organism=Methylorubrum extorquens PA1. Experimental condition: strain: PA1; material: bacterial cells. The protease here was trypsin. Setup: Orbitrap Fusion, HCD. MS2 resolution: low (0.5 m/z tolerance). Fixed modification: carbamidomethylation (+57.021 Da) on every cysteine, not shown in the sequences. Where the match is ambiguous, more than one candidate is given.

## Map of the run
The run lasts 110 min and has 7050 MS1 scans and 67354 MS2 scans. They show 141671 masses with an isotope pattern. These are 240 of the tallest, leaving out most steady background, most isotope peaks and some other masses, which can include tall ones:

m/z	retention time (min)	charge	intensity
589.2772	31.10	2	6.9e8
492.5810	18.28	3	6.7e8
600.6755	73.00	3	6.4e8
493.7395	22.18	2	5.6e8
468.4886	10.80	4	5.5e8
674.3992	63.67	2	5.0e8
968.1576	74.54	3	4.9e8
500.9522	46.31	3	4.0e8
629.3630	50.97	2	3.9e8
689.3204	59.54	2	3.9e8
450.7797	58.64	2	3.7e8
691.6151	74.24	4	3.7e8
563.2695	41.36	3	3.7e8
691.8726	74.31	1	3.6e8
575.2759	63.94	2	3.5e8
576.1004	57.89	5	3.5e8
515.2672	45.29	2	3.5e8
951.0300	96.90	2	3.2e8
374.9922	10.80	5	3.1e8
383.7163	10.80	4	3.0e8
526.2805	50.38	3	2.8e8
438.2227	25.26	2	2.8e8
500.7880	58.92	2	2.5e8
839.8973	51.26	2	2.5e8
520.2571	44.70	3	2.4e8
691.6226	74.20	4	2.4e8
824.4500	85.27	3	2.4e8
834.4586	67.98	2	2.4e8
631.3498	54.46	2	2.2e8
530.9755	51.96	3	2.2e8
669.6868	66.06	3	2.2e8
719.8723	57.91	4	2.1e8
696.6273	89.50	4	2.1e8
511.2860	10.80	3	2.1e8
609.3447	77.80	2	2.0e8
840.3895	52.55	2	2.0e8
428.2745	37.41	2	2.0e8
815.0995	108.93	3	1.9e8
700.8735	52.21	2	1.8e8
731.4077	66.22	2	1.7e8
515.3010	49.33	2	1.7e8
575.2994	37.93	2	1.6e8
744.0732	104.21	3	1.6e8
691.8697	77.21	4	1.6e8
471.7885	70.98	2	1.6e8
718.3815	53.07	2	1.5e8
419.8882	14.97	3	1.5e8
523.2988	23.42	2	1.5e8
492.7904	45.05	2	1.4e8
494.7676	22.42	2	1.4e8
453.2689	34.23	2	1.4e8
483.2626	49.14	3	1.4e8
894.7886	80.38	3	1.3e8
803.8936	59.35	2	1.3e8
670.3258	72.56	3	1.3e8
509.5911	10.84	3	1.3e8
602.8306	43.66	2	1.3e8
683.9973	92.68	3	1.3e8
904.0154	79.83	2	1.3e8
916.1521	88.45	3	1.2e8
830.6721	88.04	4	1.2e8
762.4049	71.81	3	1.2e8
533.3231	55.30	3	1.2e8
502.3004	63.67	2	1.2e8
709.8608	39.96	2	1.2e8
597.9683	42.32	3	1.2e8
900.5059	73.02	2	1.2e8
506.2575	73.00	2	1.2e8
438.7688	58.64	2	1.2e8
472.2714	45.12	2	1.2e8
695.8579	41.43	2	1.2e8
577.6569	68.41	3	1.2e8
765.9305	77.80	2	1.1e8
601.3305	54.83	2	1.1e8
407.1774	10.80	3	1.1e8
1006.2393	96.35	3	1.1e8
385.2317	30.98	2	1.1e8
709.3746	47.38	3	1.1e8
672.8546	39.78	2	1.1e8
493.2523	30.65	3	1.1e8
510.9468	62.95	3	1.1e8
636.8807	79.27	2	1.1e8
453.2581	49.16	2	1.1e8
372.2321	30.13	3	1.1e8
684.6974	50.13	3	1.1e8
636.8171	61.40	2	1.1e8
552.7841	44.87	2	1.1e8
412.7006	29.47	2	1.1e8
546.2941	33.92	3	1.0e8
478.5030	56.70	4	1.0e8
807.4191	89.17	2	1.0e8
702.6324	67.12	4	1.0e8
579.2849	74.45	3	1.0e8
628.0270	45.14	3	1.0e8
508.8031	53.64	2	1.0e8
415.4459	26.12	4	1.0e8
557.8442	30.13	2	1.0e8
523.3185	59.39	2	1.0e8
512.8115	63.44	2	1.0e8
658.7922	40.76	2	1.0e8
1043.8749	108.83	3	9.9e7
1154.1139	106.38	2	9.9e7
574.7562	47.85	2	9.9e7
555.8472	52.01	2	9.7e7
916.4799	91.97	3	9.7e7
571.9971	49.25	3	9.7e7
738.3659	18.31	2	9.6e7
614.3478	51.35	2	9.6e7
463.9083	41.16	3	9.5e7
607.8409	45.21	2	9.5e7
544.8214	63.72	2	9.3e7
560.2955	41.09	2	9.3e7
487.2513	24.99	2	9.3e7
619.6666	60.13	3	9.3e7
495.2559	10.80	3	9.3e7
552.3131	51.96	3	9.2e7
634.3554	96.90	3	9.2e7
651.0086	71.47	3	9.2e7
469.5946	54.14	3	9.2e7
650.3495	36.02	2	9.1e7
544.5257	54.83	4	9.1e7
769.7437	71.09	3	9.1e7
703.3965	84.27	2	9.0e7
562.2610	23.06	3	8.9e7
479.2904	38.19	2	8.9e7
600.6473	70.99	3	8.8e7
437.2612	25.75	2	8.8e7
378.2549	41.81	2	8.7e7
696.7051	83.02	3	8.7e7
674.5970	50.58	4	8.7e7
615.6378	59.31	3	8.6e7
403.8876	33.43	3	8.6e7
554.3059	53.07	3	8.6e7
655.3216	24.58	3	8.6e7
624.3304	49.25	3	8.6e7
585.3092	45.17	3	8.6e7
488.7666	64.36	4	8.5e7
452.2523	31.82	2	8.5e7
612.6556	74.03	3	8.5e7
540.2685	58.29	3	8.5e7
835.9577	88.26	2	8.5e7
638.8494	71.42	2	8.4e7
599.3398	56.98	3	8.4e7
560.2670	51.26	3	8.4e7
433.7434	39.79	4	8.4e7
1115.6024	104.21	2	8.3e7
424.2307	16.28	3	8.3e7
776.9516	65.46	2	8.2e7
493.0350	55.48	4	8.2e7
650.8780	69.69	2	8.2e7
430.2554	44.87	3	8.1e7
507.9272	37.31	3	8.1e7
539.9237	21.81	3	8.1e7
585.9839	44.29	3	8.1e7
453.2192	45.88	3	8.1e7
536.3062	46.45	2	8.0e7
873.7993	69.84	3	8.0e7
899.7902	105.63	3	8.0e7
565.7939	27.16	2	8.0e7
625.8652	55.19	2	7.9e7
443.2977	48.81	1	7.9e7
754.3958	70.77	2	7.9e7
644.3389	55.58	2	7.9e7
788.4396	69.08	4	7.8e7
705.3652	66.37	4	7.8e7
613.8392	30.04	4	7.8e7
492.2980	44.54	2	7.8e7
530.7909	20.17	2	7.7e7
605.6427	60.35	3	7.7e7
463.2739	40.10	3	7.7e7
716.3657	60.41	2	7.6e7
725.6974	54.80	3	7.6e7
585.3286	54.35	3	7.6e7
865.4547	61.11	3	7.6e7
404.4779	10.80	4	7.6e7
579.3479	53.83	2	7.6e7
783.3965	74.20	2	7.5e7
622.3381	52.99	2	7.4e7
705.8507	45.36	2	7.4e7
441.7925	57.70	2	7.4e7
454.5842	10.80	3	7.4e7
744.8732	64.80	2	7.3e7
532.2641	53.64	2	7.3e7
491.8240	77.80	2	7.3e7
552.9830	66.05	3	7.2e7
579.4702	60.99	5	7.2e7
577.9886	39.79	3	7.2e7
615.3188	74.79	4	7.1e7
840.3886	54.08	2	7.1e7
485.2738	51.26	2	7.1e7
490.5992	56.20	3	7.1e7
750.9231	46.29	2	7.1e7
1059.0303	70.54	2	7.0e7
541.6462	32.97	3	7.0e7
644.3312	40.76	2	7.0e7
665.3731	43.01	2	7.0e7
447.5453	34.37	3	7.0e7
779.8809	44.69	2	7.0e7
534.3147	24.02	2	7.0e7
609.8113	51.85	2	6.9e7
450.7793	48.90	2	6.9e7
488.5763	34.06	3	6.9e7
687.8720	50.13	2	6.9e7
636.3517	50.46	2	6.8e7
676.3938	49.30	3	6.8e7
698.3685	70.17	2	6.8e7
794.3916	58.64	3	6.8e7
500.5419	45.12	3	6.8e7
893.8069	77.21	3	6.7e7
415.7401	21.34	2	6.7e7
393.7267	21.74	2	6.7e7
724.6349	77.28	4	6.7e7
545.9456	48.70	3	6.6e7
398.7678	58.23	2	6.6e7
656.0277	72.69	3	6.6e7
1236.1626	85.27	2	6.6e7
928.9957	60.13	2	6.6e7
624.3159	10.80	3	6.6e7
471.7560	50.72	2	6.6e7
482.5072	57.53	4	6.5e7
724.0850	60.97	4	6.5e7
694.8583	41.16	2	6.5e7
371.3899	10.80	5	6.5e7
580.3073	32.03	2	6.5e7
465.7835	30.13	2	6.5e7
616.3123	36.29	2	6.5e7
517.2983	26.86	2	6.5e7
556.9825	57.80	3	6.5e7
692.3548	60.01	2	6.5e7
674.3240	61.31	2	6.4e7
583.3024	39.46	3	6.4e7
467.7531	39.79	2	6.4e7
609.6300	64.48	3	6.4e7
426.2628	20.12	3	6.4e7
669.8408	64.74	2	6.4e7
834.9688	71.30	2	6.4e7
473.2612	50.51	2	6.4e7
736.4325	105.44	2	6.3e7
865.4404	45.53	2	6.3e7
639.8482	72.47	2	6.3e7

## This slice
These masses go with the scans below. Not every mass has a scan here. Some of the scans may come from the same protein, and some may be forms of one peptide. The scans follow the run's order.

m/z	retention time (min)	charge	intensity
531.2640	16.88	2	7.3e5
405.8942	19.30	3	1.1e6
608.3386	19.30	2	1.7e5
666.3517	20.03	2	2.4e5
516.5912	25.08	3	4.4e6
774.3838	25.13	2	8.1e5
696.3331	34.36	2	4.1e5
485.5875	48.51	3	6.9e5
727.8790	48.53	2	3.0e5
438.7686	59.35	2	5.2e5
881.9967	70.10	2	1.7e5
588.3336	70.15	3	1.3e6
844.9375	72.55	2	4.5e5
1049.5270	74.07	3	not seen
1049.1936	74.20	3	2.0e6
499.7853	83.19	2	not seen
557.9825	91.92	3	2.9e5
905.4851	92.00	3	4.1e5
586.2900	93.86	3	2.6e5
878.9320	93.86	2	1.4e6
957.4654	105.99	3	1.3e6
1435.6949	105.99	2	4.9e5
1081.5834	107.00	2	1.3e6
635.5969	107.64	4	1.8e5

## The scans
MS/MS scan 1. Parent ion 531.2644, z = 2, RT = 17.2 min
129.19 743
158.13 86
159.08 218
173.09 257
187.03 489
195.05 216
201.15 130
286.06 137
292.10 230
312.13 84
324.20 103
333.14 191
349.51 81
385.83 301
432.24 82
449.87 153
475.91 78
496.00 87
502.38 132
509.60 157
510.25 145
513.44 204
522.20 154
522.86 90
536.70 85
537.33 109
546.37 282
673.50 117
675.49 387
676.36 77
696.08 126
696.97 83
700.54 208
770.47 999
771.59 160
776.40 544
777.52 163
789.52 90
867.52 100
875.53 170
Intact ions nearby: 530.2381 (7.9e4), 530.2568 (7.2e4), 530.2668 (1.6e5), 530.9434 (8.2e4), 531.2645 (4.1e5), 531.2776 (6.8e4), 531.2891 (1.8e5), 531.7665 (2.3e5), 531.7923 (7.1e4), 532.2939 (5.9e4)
Annotated peaks:
ion	m/z
y(7)+	776.40
b(2)+	187.03
y(6)+	675.49
y(5)+	546.37
a(2)+	159.08
y(3)+	333.14
y(8)+	875.53
y(7)+ isotope	777.52
prec-H2O++	522.20
b(3)+	286.06
y(1)-NH3+	158.13
y(4)+	432.24
y(6)+ isotope	676.36
First choice: GEVTENVGTR
Estimated probability: 99%

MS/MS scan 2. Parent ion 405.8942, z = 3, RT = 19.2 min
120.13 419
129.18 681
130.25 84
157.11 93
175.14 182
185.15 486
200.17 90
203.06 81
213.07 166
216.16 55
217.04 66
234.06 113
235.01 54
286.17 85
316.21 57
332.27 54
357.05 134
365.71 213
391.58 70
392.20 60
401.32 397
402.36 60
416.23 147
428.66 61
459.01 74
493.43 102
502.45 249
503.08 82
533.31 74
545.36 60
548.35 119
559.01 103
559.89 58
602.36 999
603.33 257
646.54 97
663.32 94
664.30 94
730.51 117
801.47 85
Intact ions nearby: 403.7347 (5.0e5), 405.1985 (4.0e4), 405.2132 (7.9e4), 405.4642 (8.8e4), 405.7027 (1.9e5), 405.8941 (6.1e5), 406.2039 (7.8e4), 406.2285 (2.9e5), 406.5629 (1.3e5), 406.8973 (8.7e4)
Annotated peaks:
ion	m/z
y(5)+	602.36
a(2)+	185.15
y(7)++	401.32
y(5)+ isotope	603.33
y(9)++	502.45
y(6)++	365.71
y(1)+	175.14
b(2)+	213.07
y(3)+	416.23
y(6)+	730.51
y(10)++	559.01
y(9)-H2O++	493.43
y(1)-H2O+	157.11
y(7)+	801.47
y(2)-NH3+	286.17
y(8)++	459.01
y(4)+	545.36
First choice: VLSDAKGEIQR
Estimated probability: 99%

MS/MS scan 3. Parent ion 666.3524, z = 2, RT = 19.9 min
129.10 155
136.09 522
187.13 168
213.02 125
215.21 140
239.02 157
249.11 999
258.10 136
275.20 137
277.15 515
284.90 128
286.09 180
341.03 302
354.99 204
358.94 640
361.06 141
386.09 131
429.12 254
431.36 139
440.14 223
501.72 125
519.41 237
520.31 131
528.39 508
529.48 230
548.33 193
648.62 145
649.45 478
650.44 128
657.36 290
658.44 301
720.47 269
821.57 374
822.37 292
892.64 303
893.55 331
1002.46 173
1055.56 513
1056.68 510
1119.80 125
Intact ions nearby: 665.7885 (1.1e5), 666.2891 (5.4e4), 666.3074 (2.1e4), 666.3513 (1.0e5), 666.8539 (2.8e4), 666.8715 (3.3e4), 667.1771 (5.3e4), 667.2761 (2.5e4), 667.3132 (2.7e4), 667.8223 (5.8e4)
Annotated peaks:
ion	m/z
a(2)+	249.11
b(2)+	277.15
y(10)+	1055.56
y(10)++	528.39
y(6)+	649.45
y(8)+	821.57
y(9)+	892.64
prec-H2O++	657.36
y(7)+	720.47
y(10)-H2O++	519.41
b(3)+	440.14
y(5)+	548.33
y(7)++	361.06
y(6)+ isotope	650.44
First choice: YIYATATSTGKR
Estimated probability: 99%

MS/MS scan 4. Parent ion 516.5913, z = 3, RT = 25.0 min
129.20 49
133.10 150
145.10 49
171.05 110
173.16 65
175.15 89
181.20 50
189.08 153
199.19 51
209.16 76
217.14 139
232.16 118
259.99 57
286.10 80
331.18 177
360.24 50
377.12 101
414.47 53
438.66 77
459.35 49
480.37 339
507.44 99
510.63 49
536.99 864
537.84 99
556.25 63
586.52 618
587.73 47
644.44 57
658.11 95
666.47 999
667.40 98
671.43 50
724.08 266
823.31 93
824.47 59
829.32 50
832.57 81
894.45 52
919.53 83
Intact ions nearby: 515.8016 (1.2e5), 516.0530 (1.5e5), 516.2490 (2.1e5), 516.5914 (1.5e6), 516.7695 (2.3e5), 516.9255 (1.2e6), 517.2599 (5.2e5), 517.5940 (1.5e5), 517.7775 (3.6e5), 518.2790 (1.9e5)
Annotated peaks:
ion	m/z
y(11)++	666.47
y(9)++	536.99
y(10)++	586.52
y(8)++	480.37
y(12)++	724.08
y(2)+	331.18
a(2)+ or b(3)++	189.08
b(2)+	217.14
b(3)+	377.12
y(1)+	175.15
b(2)-H2O+	199.19
prec-H2O+++	510.63
b(8)++	459.35
First choice: TDCVIIQSQGDRR
Estimated probability: 99%

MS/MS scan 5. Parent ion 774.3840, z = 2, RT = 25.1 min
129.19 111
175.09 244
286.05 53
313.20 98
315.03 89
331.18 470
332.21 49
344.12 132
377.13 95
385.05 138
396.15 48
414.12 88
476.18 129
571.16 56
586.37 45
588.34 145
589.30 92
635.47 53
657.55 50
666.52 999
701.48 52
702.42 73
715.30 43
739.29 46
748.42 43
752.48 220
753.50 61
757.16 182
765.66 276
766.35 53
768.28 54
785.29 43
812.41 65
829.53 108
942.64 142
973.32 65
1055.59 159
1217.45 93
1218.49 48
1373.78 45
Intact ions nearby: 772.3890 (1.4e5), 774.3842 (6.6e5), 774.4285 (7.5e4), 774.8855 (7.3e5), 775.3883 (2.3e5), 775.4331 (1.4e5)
The same neutral mass as scan 4, at another charge and at about the same time. Recurring here: that scan's b(3)+, y(1)+, y(2)+, y(10)++ and y(11)++.
Annotated peaks:
ion	m/z
y(11)++	666.52
y(2)+	331.18
prec-H2O++	765.66
y(1)+	175.09
y(9)-NH3+	1055.59
b(4)+	476.18
y(2)-H2O+	313.20
b(3)+	377.13
b(11)+	1217.45
b(5)+	589.30
b(6)+	702.42
b(7)-H2O+	812.41
b(5)-H2O+	571.16
y(6)-NH3+	701.48
y(11)-H2O++	657.55
b(11)+ isotope	1218.49
y(10)++	586.37
b(12)+	1373.78
First choice: TDCVIIQSQGDRR
Estimated probability: 99%

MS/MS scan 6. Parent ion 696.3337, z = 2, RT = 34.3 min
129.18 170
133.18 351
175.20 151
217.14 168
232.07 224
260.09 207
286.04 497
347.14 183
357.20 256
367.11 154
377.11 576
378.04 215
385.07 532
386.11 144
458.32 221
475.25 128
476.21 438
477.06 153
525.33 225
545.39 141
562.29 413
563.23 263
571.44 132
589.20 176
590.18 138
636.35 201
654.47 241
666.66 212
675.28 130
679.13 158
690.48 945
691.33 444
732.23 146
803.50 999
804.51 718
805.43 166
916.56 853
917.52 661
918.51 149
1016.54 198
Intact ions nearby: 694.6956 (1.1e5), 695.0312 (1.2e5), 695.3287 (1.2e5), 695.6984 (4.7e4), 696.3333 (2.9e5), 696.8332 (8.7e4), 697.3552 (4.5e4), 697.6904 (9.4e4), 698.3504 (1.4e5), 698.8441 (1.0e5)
Relative to scan 4, this peptide measures about 156.10 Da lighter. Recurring here: that scan's b(2)+, b(3)+ and y(1)+.
Annotated peaks:
ion	m/z
y(7)+	803.50
y(6)+	690.48
y(8)+	916.56
b(3)+	377.11
y(6)+ isotope	691.33
b(4)+	476.21
y(5)+	562.29
b(4)-H2O+ or y(4)-NH3+	458.32
y(3)+	347.14
b(5)+	589.20
b(2)+	217.14
b(4)+ isotope	477.06
y(1)+	175.20
y(5)-NH3+	545.39
b(5)-H2O+	571.44
y(4)+	475.25
First choice: TDCVIIQSQGDR
Estimated probability: 99%

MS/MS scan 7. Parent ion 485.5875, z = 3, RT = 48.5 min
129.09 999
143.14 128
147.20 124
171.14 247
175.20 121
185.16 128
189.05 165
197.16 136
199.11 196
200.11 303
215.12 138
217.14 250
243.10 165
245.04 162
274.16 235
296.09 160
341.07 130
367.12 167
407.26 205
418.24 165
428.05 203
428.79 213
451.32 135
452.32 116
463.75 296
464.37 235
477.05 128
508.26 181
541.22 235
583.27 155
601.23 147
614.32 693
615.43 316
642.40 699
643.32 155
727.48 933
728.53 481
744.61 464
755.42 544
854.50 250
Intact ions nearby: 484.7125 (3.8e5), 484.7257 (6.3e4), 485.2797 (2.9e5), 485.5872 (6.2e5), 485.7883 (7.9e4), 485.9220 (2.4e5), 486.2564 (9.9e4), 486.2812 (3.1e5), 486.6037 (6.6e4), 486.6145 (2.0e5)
Annotated peaks:
ion	m/z
y(1)-H2O+	129.09
y(6)+	642.40
y(7)+	755.42
y(9)++	463.75
y(8)+	854.50
b(2)+	217.14
y(3)++	171.14
y(5)+	541.22
b(8)++	407.26
y(8)++	428.05
b(2)-H2O+	199.11
a(2)+	189.05
y(6)+ isotope	643.32
b(6)-H2O+	583.27
b(6)+	601.23
y(3)+	341.07
y(1)+	147.20
First choice: TDELAAVITAEHGK
Estimated probability: 99%

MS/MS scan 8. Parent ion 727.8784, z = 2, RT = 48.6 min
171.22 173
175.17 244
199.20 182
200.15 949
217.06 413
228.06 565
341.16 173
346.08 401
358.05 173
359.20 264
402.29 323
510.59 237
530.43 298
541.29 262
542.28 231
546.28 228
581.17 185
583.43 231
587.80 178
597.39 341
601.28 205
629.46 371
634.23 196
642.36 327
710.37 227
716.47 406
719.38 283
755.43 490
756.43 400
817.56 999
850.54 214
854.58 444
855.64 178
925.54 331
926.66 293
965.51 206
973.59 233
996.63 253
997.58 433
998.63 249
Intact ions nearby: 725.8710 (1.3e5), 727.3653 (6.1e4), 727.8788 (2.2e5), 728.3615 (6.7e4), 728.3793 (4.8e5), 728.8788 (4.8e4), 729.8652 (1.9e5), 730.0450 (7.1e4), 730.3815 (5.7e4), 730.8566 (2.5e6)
The same neutral mass as scan 7, at another charge and at about the same time. Shared peaks include scan 7's b(2)+, b(6)+, y(3)+, y(5)+, y(6)+, y(7)+ and y(8)+.
Annotated peaks:
ion	m/z
y(7)+	755.43
y(8)+	854.58
b(2)+	217.06
b(3)+	346.08
y(9)+	925.54
y(6)+	642.36
b(5)+	530.43
y(5)+	541.29
y(10)+	996.63
b(6)-H2O+	583.43
b(6)+	601.28
b(2)-H2O+	199.20
y(8)+ isotope	855.64
y(3)+	341.16
First choice: TDELAAVITAEHGK
Estimated probability: 99%

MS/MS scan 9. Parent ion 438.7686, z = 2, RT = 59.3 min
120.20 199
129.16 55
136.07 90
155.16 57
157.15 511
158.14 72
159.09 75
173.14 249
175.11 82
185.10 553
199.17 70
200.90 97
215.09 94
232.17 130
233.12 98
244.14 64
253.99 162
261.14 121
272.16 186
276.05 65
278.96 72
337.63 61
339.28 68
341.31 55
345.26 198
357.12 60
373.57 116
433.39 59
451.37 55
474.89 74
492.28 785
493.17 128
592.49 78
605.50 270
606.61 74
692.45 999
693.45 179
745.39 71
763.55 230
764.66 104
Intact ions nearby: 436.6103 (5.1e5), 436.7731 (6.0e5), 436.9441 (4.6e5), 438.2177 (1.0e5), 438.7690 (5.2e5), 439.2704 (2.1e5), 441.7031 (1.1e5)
Annotated peaks:
ion	m/z
y(5)+	692.45
b(2)+	185.10
a(2)+	157.15
y(6)+	763.55
y(5)+ isotope	693.45
y(6)+ isotope	764.66
imm(Y)	136.07
y(1)+	175.11
y(6)-H2O+	745.39
y(3)-H2O+	433.39
y(3)+	451.37
First choice: LAQILYR
Estimated probability: 50%

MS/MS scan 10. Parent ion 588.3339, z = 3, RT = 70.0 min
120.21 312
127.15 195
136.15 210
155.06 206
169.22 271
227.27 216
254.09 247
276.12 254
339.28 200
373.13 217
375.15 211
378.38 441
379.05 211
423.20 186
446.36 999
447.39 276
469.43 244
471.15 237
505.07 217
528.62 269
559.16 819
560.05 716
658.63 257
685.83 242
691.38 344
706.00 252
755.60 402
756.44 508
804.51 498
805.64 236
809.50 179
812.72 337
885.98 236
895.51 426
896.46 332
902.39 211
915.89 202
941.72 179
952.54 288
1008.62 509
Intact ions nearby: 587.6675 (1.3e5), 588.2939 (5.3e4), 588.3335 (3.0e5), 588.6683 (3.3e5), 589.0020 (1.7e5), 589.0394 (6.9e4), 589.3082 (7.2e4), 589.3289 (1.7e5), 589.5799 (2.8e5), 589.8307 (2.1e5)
Annotated peaks:
ion	m/z
y(4)+	446.36
b(8)+	1008.62
b(6)+	804.51
y(7)++	378.38
y(7)+	755.60
b(5)+	691.38
y(8)+	812.72
imm(F)	120.21
y(4)+ isotope	447.39
y(6)+	658.63
y(2)+	276.12
b(6)+ isotope	805.64
b(8)++	505.07
imm(Y)	136.15
First choice: IYREEIFGPVLAVTR
Estimated probability: 99%

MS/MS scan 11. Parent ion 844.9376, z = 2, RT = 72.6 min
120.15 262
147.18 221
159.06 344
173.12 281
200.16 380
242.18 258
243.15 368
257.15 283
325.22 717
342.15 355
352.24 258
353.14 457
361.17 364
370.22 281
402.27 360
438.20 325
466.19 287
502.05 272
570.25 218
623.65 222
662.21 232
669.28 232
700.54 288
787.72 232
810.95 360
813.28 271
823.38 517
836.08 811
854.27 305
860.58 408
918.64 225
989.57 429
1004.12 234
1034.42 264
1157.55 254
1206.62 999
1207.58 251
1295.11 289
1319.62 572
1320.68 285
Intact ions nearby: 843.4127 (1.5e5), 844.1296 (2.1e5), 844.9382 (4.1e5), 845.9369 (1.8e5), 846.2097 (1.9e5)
Annotated peaks:
ion	m/z
y(11)+	1206.62
prec-H2O++	836.08
y(12)+	1319.62
b(4)-NH3+	353.14
y(9)+	989.57
y(8)+	860.58
b(2)+	200.16
y(4)+	402.27
b(7)+	700.54
b(5)-NH3+	466.19
y(12)+ isotope	1320.68
b(3)+	257.15
b(4)+	370.22
imm(F)	120.15
b(4)-H2O+	352.24
y(11)+ isotope	1207.58
y(1)+	147.18
First choice: QAGIIGCEPFVN(+0.98)GVVK
Estimated probability: 95%

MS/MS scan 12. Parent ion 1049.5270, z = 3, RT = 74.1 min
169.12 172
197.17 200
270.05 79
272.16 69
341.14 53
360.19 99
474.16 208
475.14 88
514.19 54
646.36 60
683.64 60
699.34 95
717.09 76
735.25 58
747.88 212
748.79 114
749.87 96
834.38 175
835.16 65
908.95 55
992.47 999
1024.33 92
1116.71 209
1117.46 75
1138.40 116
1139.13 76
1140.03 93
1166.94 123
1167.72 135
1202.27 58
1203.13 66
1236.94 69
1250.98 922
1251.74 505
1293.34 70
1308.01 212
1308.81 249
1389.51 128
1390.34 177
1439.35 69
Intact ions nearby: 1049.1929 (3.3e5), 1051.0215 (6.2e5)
Annotated peaks:
ion	m/z
y(26)++	1250.98
y(27)++	1308.01
y(26)+++	834.38
y(28)++	1389.51
y(24)++	1166.94
b(3)+	270.05
b(6)+	646.36
y(25)++	1202.27
b(5)-H2O+	514.19
a(4)+	341.14
First choice: TAPVYNPATGEETGAVALASRDEVEAAVASAK with an M+1 precursor
Estimated probability: 30%

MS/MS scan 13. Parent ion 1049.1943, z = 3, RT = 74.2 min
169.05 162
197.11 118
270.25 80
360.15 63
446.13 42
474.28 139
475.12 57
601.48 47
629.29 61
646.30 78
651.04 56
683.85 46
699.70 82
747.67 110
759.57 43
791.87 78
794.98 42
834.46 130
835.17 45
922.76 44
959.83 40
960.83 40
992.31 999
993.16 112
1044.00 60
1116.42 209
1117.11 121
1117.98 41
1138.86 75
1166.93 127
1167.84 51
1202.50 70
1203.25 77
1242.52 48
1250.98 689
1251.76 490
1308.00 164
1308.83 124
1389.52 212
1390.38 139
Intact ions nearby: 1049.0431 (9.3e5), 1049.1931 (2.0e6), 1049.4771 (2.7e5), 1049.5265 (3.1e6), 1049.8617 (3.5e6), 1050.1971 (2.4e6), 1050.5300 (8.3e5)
Annotated peaks:
ion	m/z
y(30)+++	992.31
y(26)++	1250.98
y(28)++	1389.52
y(23)++	1116.42
y(27)++	1308.00
y(26)+++	834.46
y(24)++	1166.93
b(3)+	270.25
b(6)+	646.30
b(6)-NH3+	629.29
y(17)-H2O++	835.17
y(29)+++	959.83
First choice: TAPVYNPATGEETGAVALASRDEVEAAVASAK
Estimated probability: 90%

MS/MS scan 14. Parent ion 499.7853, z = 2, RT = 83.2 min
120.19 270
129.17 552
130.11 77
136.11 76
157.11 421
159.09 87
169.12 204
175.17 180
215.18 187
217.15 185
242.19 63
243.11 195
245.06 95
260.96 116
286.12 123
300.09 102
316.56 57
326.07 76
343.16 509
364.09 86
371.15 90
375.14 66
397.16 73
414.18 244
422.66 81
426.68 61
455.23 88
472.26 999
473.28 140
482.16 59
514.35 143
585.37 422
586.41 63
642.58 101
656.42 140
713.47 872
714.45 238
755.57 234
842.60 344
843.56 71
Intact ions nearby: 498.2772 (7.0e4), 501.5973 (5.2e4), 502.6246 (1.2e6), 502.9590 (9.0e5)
Annotated peaks:
ion	m/z
y(4)+	472.26
y(7)+	713.47
a(1)+	129.17
b(3)+	343.16
y(5)+	585.37
b(1)+	157.11
y(8)+	842.60
b(4)+	414.18
y(7)+ isotope	714.45
y(1)+	175.17
y(4)+ isotope	473.28
y(6)+	656.42
b(2)+	286.12
y(4)-NH3+	455.23
b(3)-NH3+	326.07
b(4)-NH3+	397.16
y(8)+ isotope	843.56
y(3)+	375.14
y(5)+ isotope	586.41
First choice: (+43.01)-LEGALPSLR
Estimated probability: 45%
Other candidates: (+43.01)-IEGALPSLR (prob. 45%)
These differ only by I and L, which have the same mass.

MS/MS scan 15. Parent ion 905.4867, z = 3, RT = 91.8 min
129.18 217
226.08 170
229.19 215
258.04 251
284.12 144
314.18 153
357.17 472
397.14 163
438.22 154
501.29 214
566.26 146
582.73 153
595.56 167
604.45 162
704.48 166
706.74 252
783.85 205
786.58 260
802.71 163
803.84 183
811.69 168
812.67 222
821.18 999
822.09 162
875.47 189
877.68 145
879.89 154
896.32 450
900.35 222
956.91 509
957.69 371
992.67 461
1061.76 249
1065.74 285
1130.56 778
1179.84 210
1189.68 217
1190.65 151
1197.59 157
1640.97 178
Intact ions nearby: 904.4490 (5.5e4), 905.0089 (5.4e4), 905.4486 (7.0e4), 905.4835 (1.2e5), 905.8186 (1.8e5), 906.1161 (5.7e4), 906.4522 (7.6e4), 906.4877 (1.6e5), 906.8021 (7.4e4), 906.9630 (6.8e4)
Annotated peaks:
ion	m/z
y(15)++	821.18
y(21)++	1130.56
y(18)++	956.91
b(4)+	357.17
y(20)++	1065.74
b(14)++	706.74
b(3)+	258.04
y(10)+	1061.76
b(2)+	129.18
y(11)+	1189.68
y(22)++	1179.84
y(8)+	875.47
y(15)+	1640.97
y(11)++	595.56
a(7)+	704.48
y(17)+++	604.45
b(5)-H2O+ or y(8)++	438.22
y(11)+ isotope	1190.65
y(16)++	877.68
First choice: GAEVVEFATGIPQLLKGEVTENVGTR
Estimated probability: 90%

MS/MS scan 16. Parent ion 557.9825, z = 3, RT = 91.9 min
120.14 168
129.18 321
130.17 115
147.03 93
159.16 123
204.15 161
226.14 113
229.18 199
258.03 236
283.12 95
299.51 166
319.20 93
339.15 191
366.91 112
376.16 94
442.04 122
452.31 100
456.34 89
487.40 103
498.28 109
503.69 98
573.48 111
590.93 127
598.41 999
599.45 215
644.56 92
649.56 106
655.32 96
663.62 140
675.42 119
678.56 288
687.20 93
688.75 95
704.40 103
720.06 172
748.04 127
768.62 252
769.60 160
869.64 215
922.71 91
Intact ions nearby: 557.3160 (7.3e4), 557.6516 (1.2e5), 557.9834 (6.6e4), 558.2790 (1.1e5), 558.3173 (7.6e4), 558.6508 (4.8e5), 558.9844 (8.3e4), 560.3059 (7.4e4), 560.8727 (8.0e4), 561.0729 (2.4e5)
Annotated peaks:
ion	m/z
y(5)+	598.41
b(2)+	129.18
y(7)+	768.62
y(8)+	869.64
y(5)+ isotope	599.45
b(4)-H2O+	339.15
imm(F)	120.14
y(7)+ isotope	769.60
y(12)-H2O++	649.56
a(7)+	704.40
b(5)+	456.34
First choice: GAEVVEFATGIPQLLK
Estimated probability: 99%

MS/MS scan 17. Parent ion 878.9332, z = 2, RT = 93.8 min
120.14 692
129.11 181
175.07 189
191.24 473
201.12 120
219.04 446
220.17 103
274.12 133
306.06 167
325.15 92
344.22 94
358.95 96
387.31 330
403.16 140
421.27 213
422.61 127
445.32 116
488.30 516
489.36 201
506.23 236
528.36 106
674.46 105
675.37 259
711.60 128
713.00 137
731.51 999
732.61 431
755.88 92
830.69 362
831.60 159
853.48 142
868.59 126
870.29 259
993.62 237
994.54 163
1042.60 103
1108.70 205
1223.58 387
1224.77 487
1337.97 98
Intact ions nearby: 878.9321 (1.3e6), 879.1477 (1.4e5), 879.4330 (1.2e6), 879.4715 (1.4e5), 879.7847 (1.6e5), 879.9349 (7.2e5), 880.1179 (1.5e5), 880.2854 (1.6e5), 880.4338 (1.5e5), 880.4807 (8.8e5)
Annotated peaks:
ion	m/z
y(6)+	731.51
y(4)+	488.30
a(2)+	191.24
b(2)+	219.04
y(6)+ isotope	732.61
y(10)+	1223.58
y(7)+	830.69
y(3)+	387.31
prec-H2O++	870.29
y(8)+	993.62
a(5)+	506.23
b(4)+	421.27
y(9)+	1108.70
y(4)+ isotope	489.36
y(1)+	175.07
b(3)+	306.06
y(8)+ isotope	994.54
y(7)+ isotope	831.60
b(4)-H2O+	403.16
y(2)+	274.12
b(2)-H2O+	201.12
y(5)+	674.46
First choice: FASDIDDYVGWTLVR
Estimated probability: 99%

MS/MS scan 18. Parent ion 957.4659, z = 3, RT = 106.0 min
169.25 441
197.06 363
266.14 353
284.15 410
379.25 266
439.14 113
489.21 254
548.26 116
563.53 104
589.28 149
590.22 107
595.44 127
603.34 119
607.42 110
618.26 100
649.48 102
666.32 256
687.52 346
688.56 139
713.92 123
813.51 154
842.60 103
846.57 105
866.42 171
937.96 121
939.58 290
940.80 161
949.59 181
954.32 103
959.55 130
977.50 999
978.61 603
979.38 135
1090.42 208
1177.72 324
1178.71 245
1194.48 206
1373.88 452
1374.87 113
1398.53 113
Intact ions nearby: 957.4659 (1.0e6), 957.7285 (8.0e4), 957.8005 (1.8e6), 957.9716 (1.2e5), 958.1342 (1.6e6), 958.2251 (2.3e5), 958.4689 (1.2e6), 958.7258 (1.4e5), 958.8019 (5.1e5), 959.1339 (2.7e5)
Annotated peaks:
ion	m/z
y(9)+	977.50
y(9)+ isotope	978.61
y(13)+	1373.88
y(13)++	687.52
y(11)+	1177.72
y(3)+	379.25
y(6)+	666.32
y(9)++	489.21
y(11)+ isotope	1178.71
y(10)+	1090.42
b(8)+	866.42
b(6)-H2O+ or y(11)++	589.28
y(18)++ or y(9)-H2O+	959.55
y(5)+	595.44
y(13)+ isotope	1374.87
b(13)+	1398.53
b(6)+	607.42
b(11)++	563.53
First choice: GAPFSFCVSDGCLVPVSLPTLATDTMK
Estimated probability: 90%

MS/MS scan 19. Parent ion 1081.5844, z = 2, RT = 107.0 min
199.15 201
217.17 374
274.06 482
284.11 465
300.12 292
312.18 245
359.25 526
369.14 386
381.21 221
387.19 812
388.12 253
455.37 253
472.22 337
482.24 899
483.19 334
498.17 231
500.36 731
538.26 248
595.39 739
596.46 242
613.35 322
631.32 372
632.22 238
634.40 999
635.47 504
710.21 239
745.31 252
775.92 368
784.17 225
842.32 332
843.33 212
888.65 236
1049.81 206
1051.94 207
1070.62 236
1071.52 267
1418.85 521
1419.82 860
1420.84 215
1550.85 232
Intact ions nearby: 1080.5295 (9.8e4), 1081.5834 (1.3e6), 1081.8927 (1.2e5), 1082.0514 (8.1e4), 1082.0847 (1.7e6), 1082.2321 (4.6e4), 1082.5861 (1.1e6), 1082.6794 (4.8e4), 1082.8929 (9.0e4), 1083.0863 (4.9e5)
Annotated peaks:
ion	m/z
y(6)+	634.40
b(5)-H2O+	482.24
b(4)+	387.19
b(6)-H2O+	595.39
b(5)+	500.36
a(4)+	359.25
y(13)+	1418.85
y(6)+ isotope	635.47
b(3)+	274.06
b(4)-H2O+	369.14
b(2)+	217.17
b(5)-H2O+ isotope	483.19
b(6)+	613.35
b(4)+ isotope	388.12
b(6)-H2O+ isotope	596.46
y(13)++	710.21
y(16)++	888.65
y(3)+	381.21
b(2)-H2O+	199.15
First choice: SEGLILMPFGLQIEPGVSFK
Estimated probability: 90%

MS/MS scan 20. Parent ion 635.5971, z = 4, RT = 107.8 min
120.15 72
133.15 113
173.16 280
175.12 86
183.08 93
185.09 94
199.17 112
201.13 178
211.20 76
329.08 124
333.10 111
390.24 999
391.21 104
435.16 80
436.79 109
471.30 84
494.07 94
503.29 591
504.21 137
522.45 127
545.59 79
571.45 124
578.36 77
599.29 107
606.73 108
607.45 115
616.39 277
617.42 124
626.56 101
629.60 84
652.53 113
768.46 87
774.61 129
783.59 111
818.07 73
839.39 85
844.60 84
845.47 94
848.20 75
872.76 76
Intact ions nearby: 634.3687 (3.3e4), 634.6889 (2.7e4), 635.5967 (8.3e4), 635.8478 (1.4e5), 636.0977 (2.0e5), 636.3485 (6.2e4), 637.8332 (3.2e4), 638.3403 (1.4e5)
Annotated peaks:
ion	m/z
y(4)+	390.24
y(5)+	503.29
a(2)+	173.16
y(6)+	616.39
b(2)+	201.13
y(5)+ isotope	504.21
y(6)+ isotope	617.42
b(3)+	329.08
b(6)+	652.53
y(3)+	333.10
b(14)++	783.59
y(4)+ isotope	391.21
y(9)+	845.47
b(2)-H2O+	183.08
y(1)+	175.12
y(16)++	844.60
b(15)++	848.20
First choice: TVQPLIAEIDKEVEEASAILGASR
Estimated probability: 99%

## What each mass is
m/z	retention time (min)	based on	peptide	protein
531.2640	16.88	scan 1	GEVTENVGTR	methylmalonate-semialdehyde dehydrogenase (CoA acylating) (A0AAX3WID3)
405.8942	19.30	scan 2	VLSDAKGEIQR	methylmalonate-semialdehyde dehydrogenase (CoA acylating) (A0AAX3WID3)
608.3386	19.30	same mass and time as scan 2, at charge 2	VLSDAKGEIQR	methylmalonate-semialdehyde dehydrogenase (CoA acylating) (A0AAX3WID3)
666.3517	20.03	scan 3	YIYATATSTGKR	methylmalonate-semialdehyde dehydrogenase (CoA acylating) (A0AAX3WID3)
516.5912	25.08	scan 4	TDCVIIQSQGDRR	Invasion associated locus B family protein (A0AAX3WC45)
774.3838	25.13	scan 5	TDCVIIQSQGDRR	Invasion associated locus B family protein (A0AAX3WC45)
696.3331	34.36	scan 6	TDCVIIQSQGDR	Invasion associated locus B family protein (A0AAX3WC45)
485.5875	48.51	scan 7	TDELAAVITAEHGK	methylmalonate-semialdehyde dehydrogenase (CoA acylating) (A0AAX3WID3)
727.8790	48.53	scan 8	TDELAAVITAEHGK	methylmalonate-semialdehyde dehydrogenase (CoA acylating) (A0AAX3WID3)
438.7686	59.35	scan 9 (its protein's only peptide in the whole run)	LAQILYR (uncertain)	Rieske (2Fe-2S) protein (A0A1S1P085), if the peptide is right (rests on one peptide)
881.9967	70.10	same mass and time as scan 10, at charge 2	IYREEIFGPVLAVTR	methylmalonate-semialdehyde dehydrogenase (CoA acylating) (A0AAX3WID3)
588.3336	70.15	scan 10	IYREEIFGPVLAVTR	methylmalonate-semialdehyde dehydrogenase (CoA acylating) (A0AAX3WID3)
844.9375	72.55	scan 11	QAGIIGCEPFVN(+0.98)GVVK	trmB
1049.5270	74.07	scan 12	TAPVYNPATGEETGAVALASRDEVEAAVASAK with an M+1 precursor (only a guess)	methylmalonate-semialdehyde dehydrogenase (CoA acylating) (A0AAX3WID3), if the peptide is right
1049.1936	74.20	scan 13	TAPVYNPATGEETGAVALASRDEVEAAVASAK	methylmalonate-semialdehyde dehydrogenase (CoA acylating) (A0AAX3WID3)
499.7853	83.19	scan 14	(+43.01)-LEGALPSLR (I or L uncertain)	trmB
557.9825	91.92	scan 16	GAEVVEFATGIPQLLK	methylmalonate-semialdehyde dehydrogenase (CoA acylating) (A0AAX3WID3)
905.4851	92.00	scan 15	GAEVVEFATGIPQLLKGEVTENVGTR	methylmalonate-semialdehyde dehydrogenase (CoA acylating) (A0AAX3WID3)
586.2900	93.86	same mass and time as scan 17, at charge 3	FASDIDDYVGWTLVR	trmB
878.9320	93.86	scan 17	FASDIDDYVGWTLVR	trmB
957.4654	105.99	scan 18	GAPFSFCVSDGCLVPVSLPTLATDTMK	Invasion associated locus B family protein (A0AAX3WC45)
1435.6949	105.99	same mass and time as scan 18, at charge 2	GAPFSFCVSDGCLVPVSLPTLATDTMK	Invasion associated locus B family protein (A0AAX3WC45)
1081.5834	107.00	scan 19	SEGLILMPFGLQIEPGVSFK	Invasion associated locus B family protein (A0AAX3WC45)
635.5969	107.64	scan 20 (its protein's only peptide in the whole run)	TVQPLIAEIDKEVEEASAILGASR	cysT (rests on one peptide)

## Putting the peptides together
- Scans 1, 2, 3, 7, 8, 10, 13, 15 and 16: 8 peptides of methylmalonate-semialdehyde dehydrogenase (CoA acylating) (KEC54_07210, A0AAX3WID3, Methylorubrum extorquens). These scans cover residues 21-52, 81-131, 233-244 and 380-394 of its 499 residues. Scan 12 may belong here too.
- Scans 4, 5, 6, 18 and 19: 4 peptides of Invasion associated locus B family protein (KEC54_16965, A0AAX3WC45, Methylorubrum extorquens). These scans cover residues 106-118, 136-155 and 164-190 of its 229 residues.
- Scans 11, 14 and 17: 3 peptides of tRNA (guanine-N(7)-)-methyltransferase (trmB, A0A2N9ANV7, Methylorubrum extorquens). These scans cover residues 39-47, 91-106 and 180-194 of its 245 residues.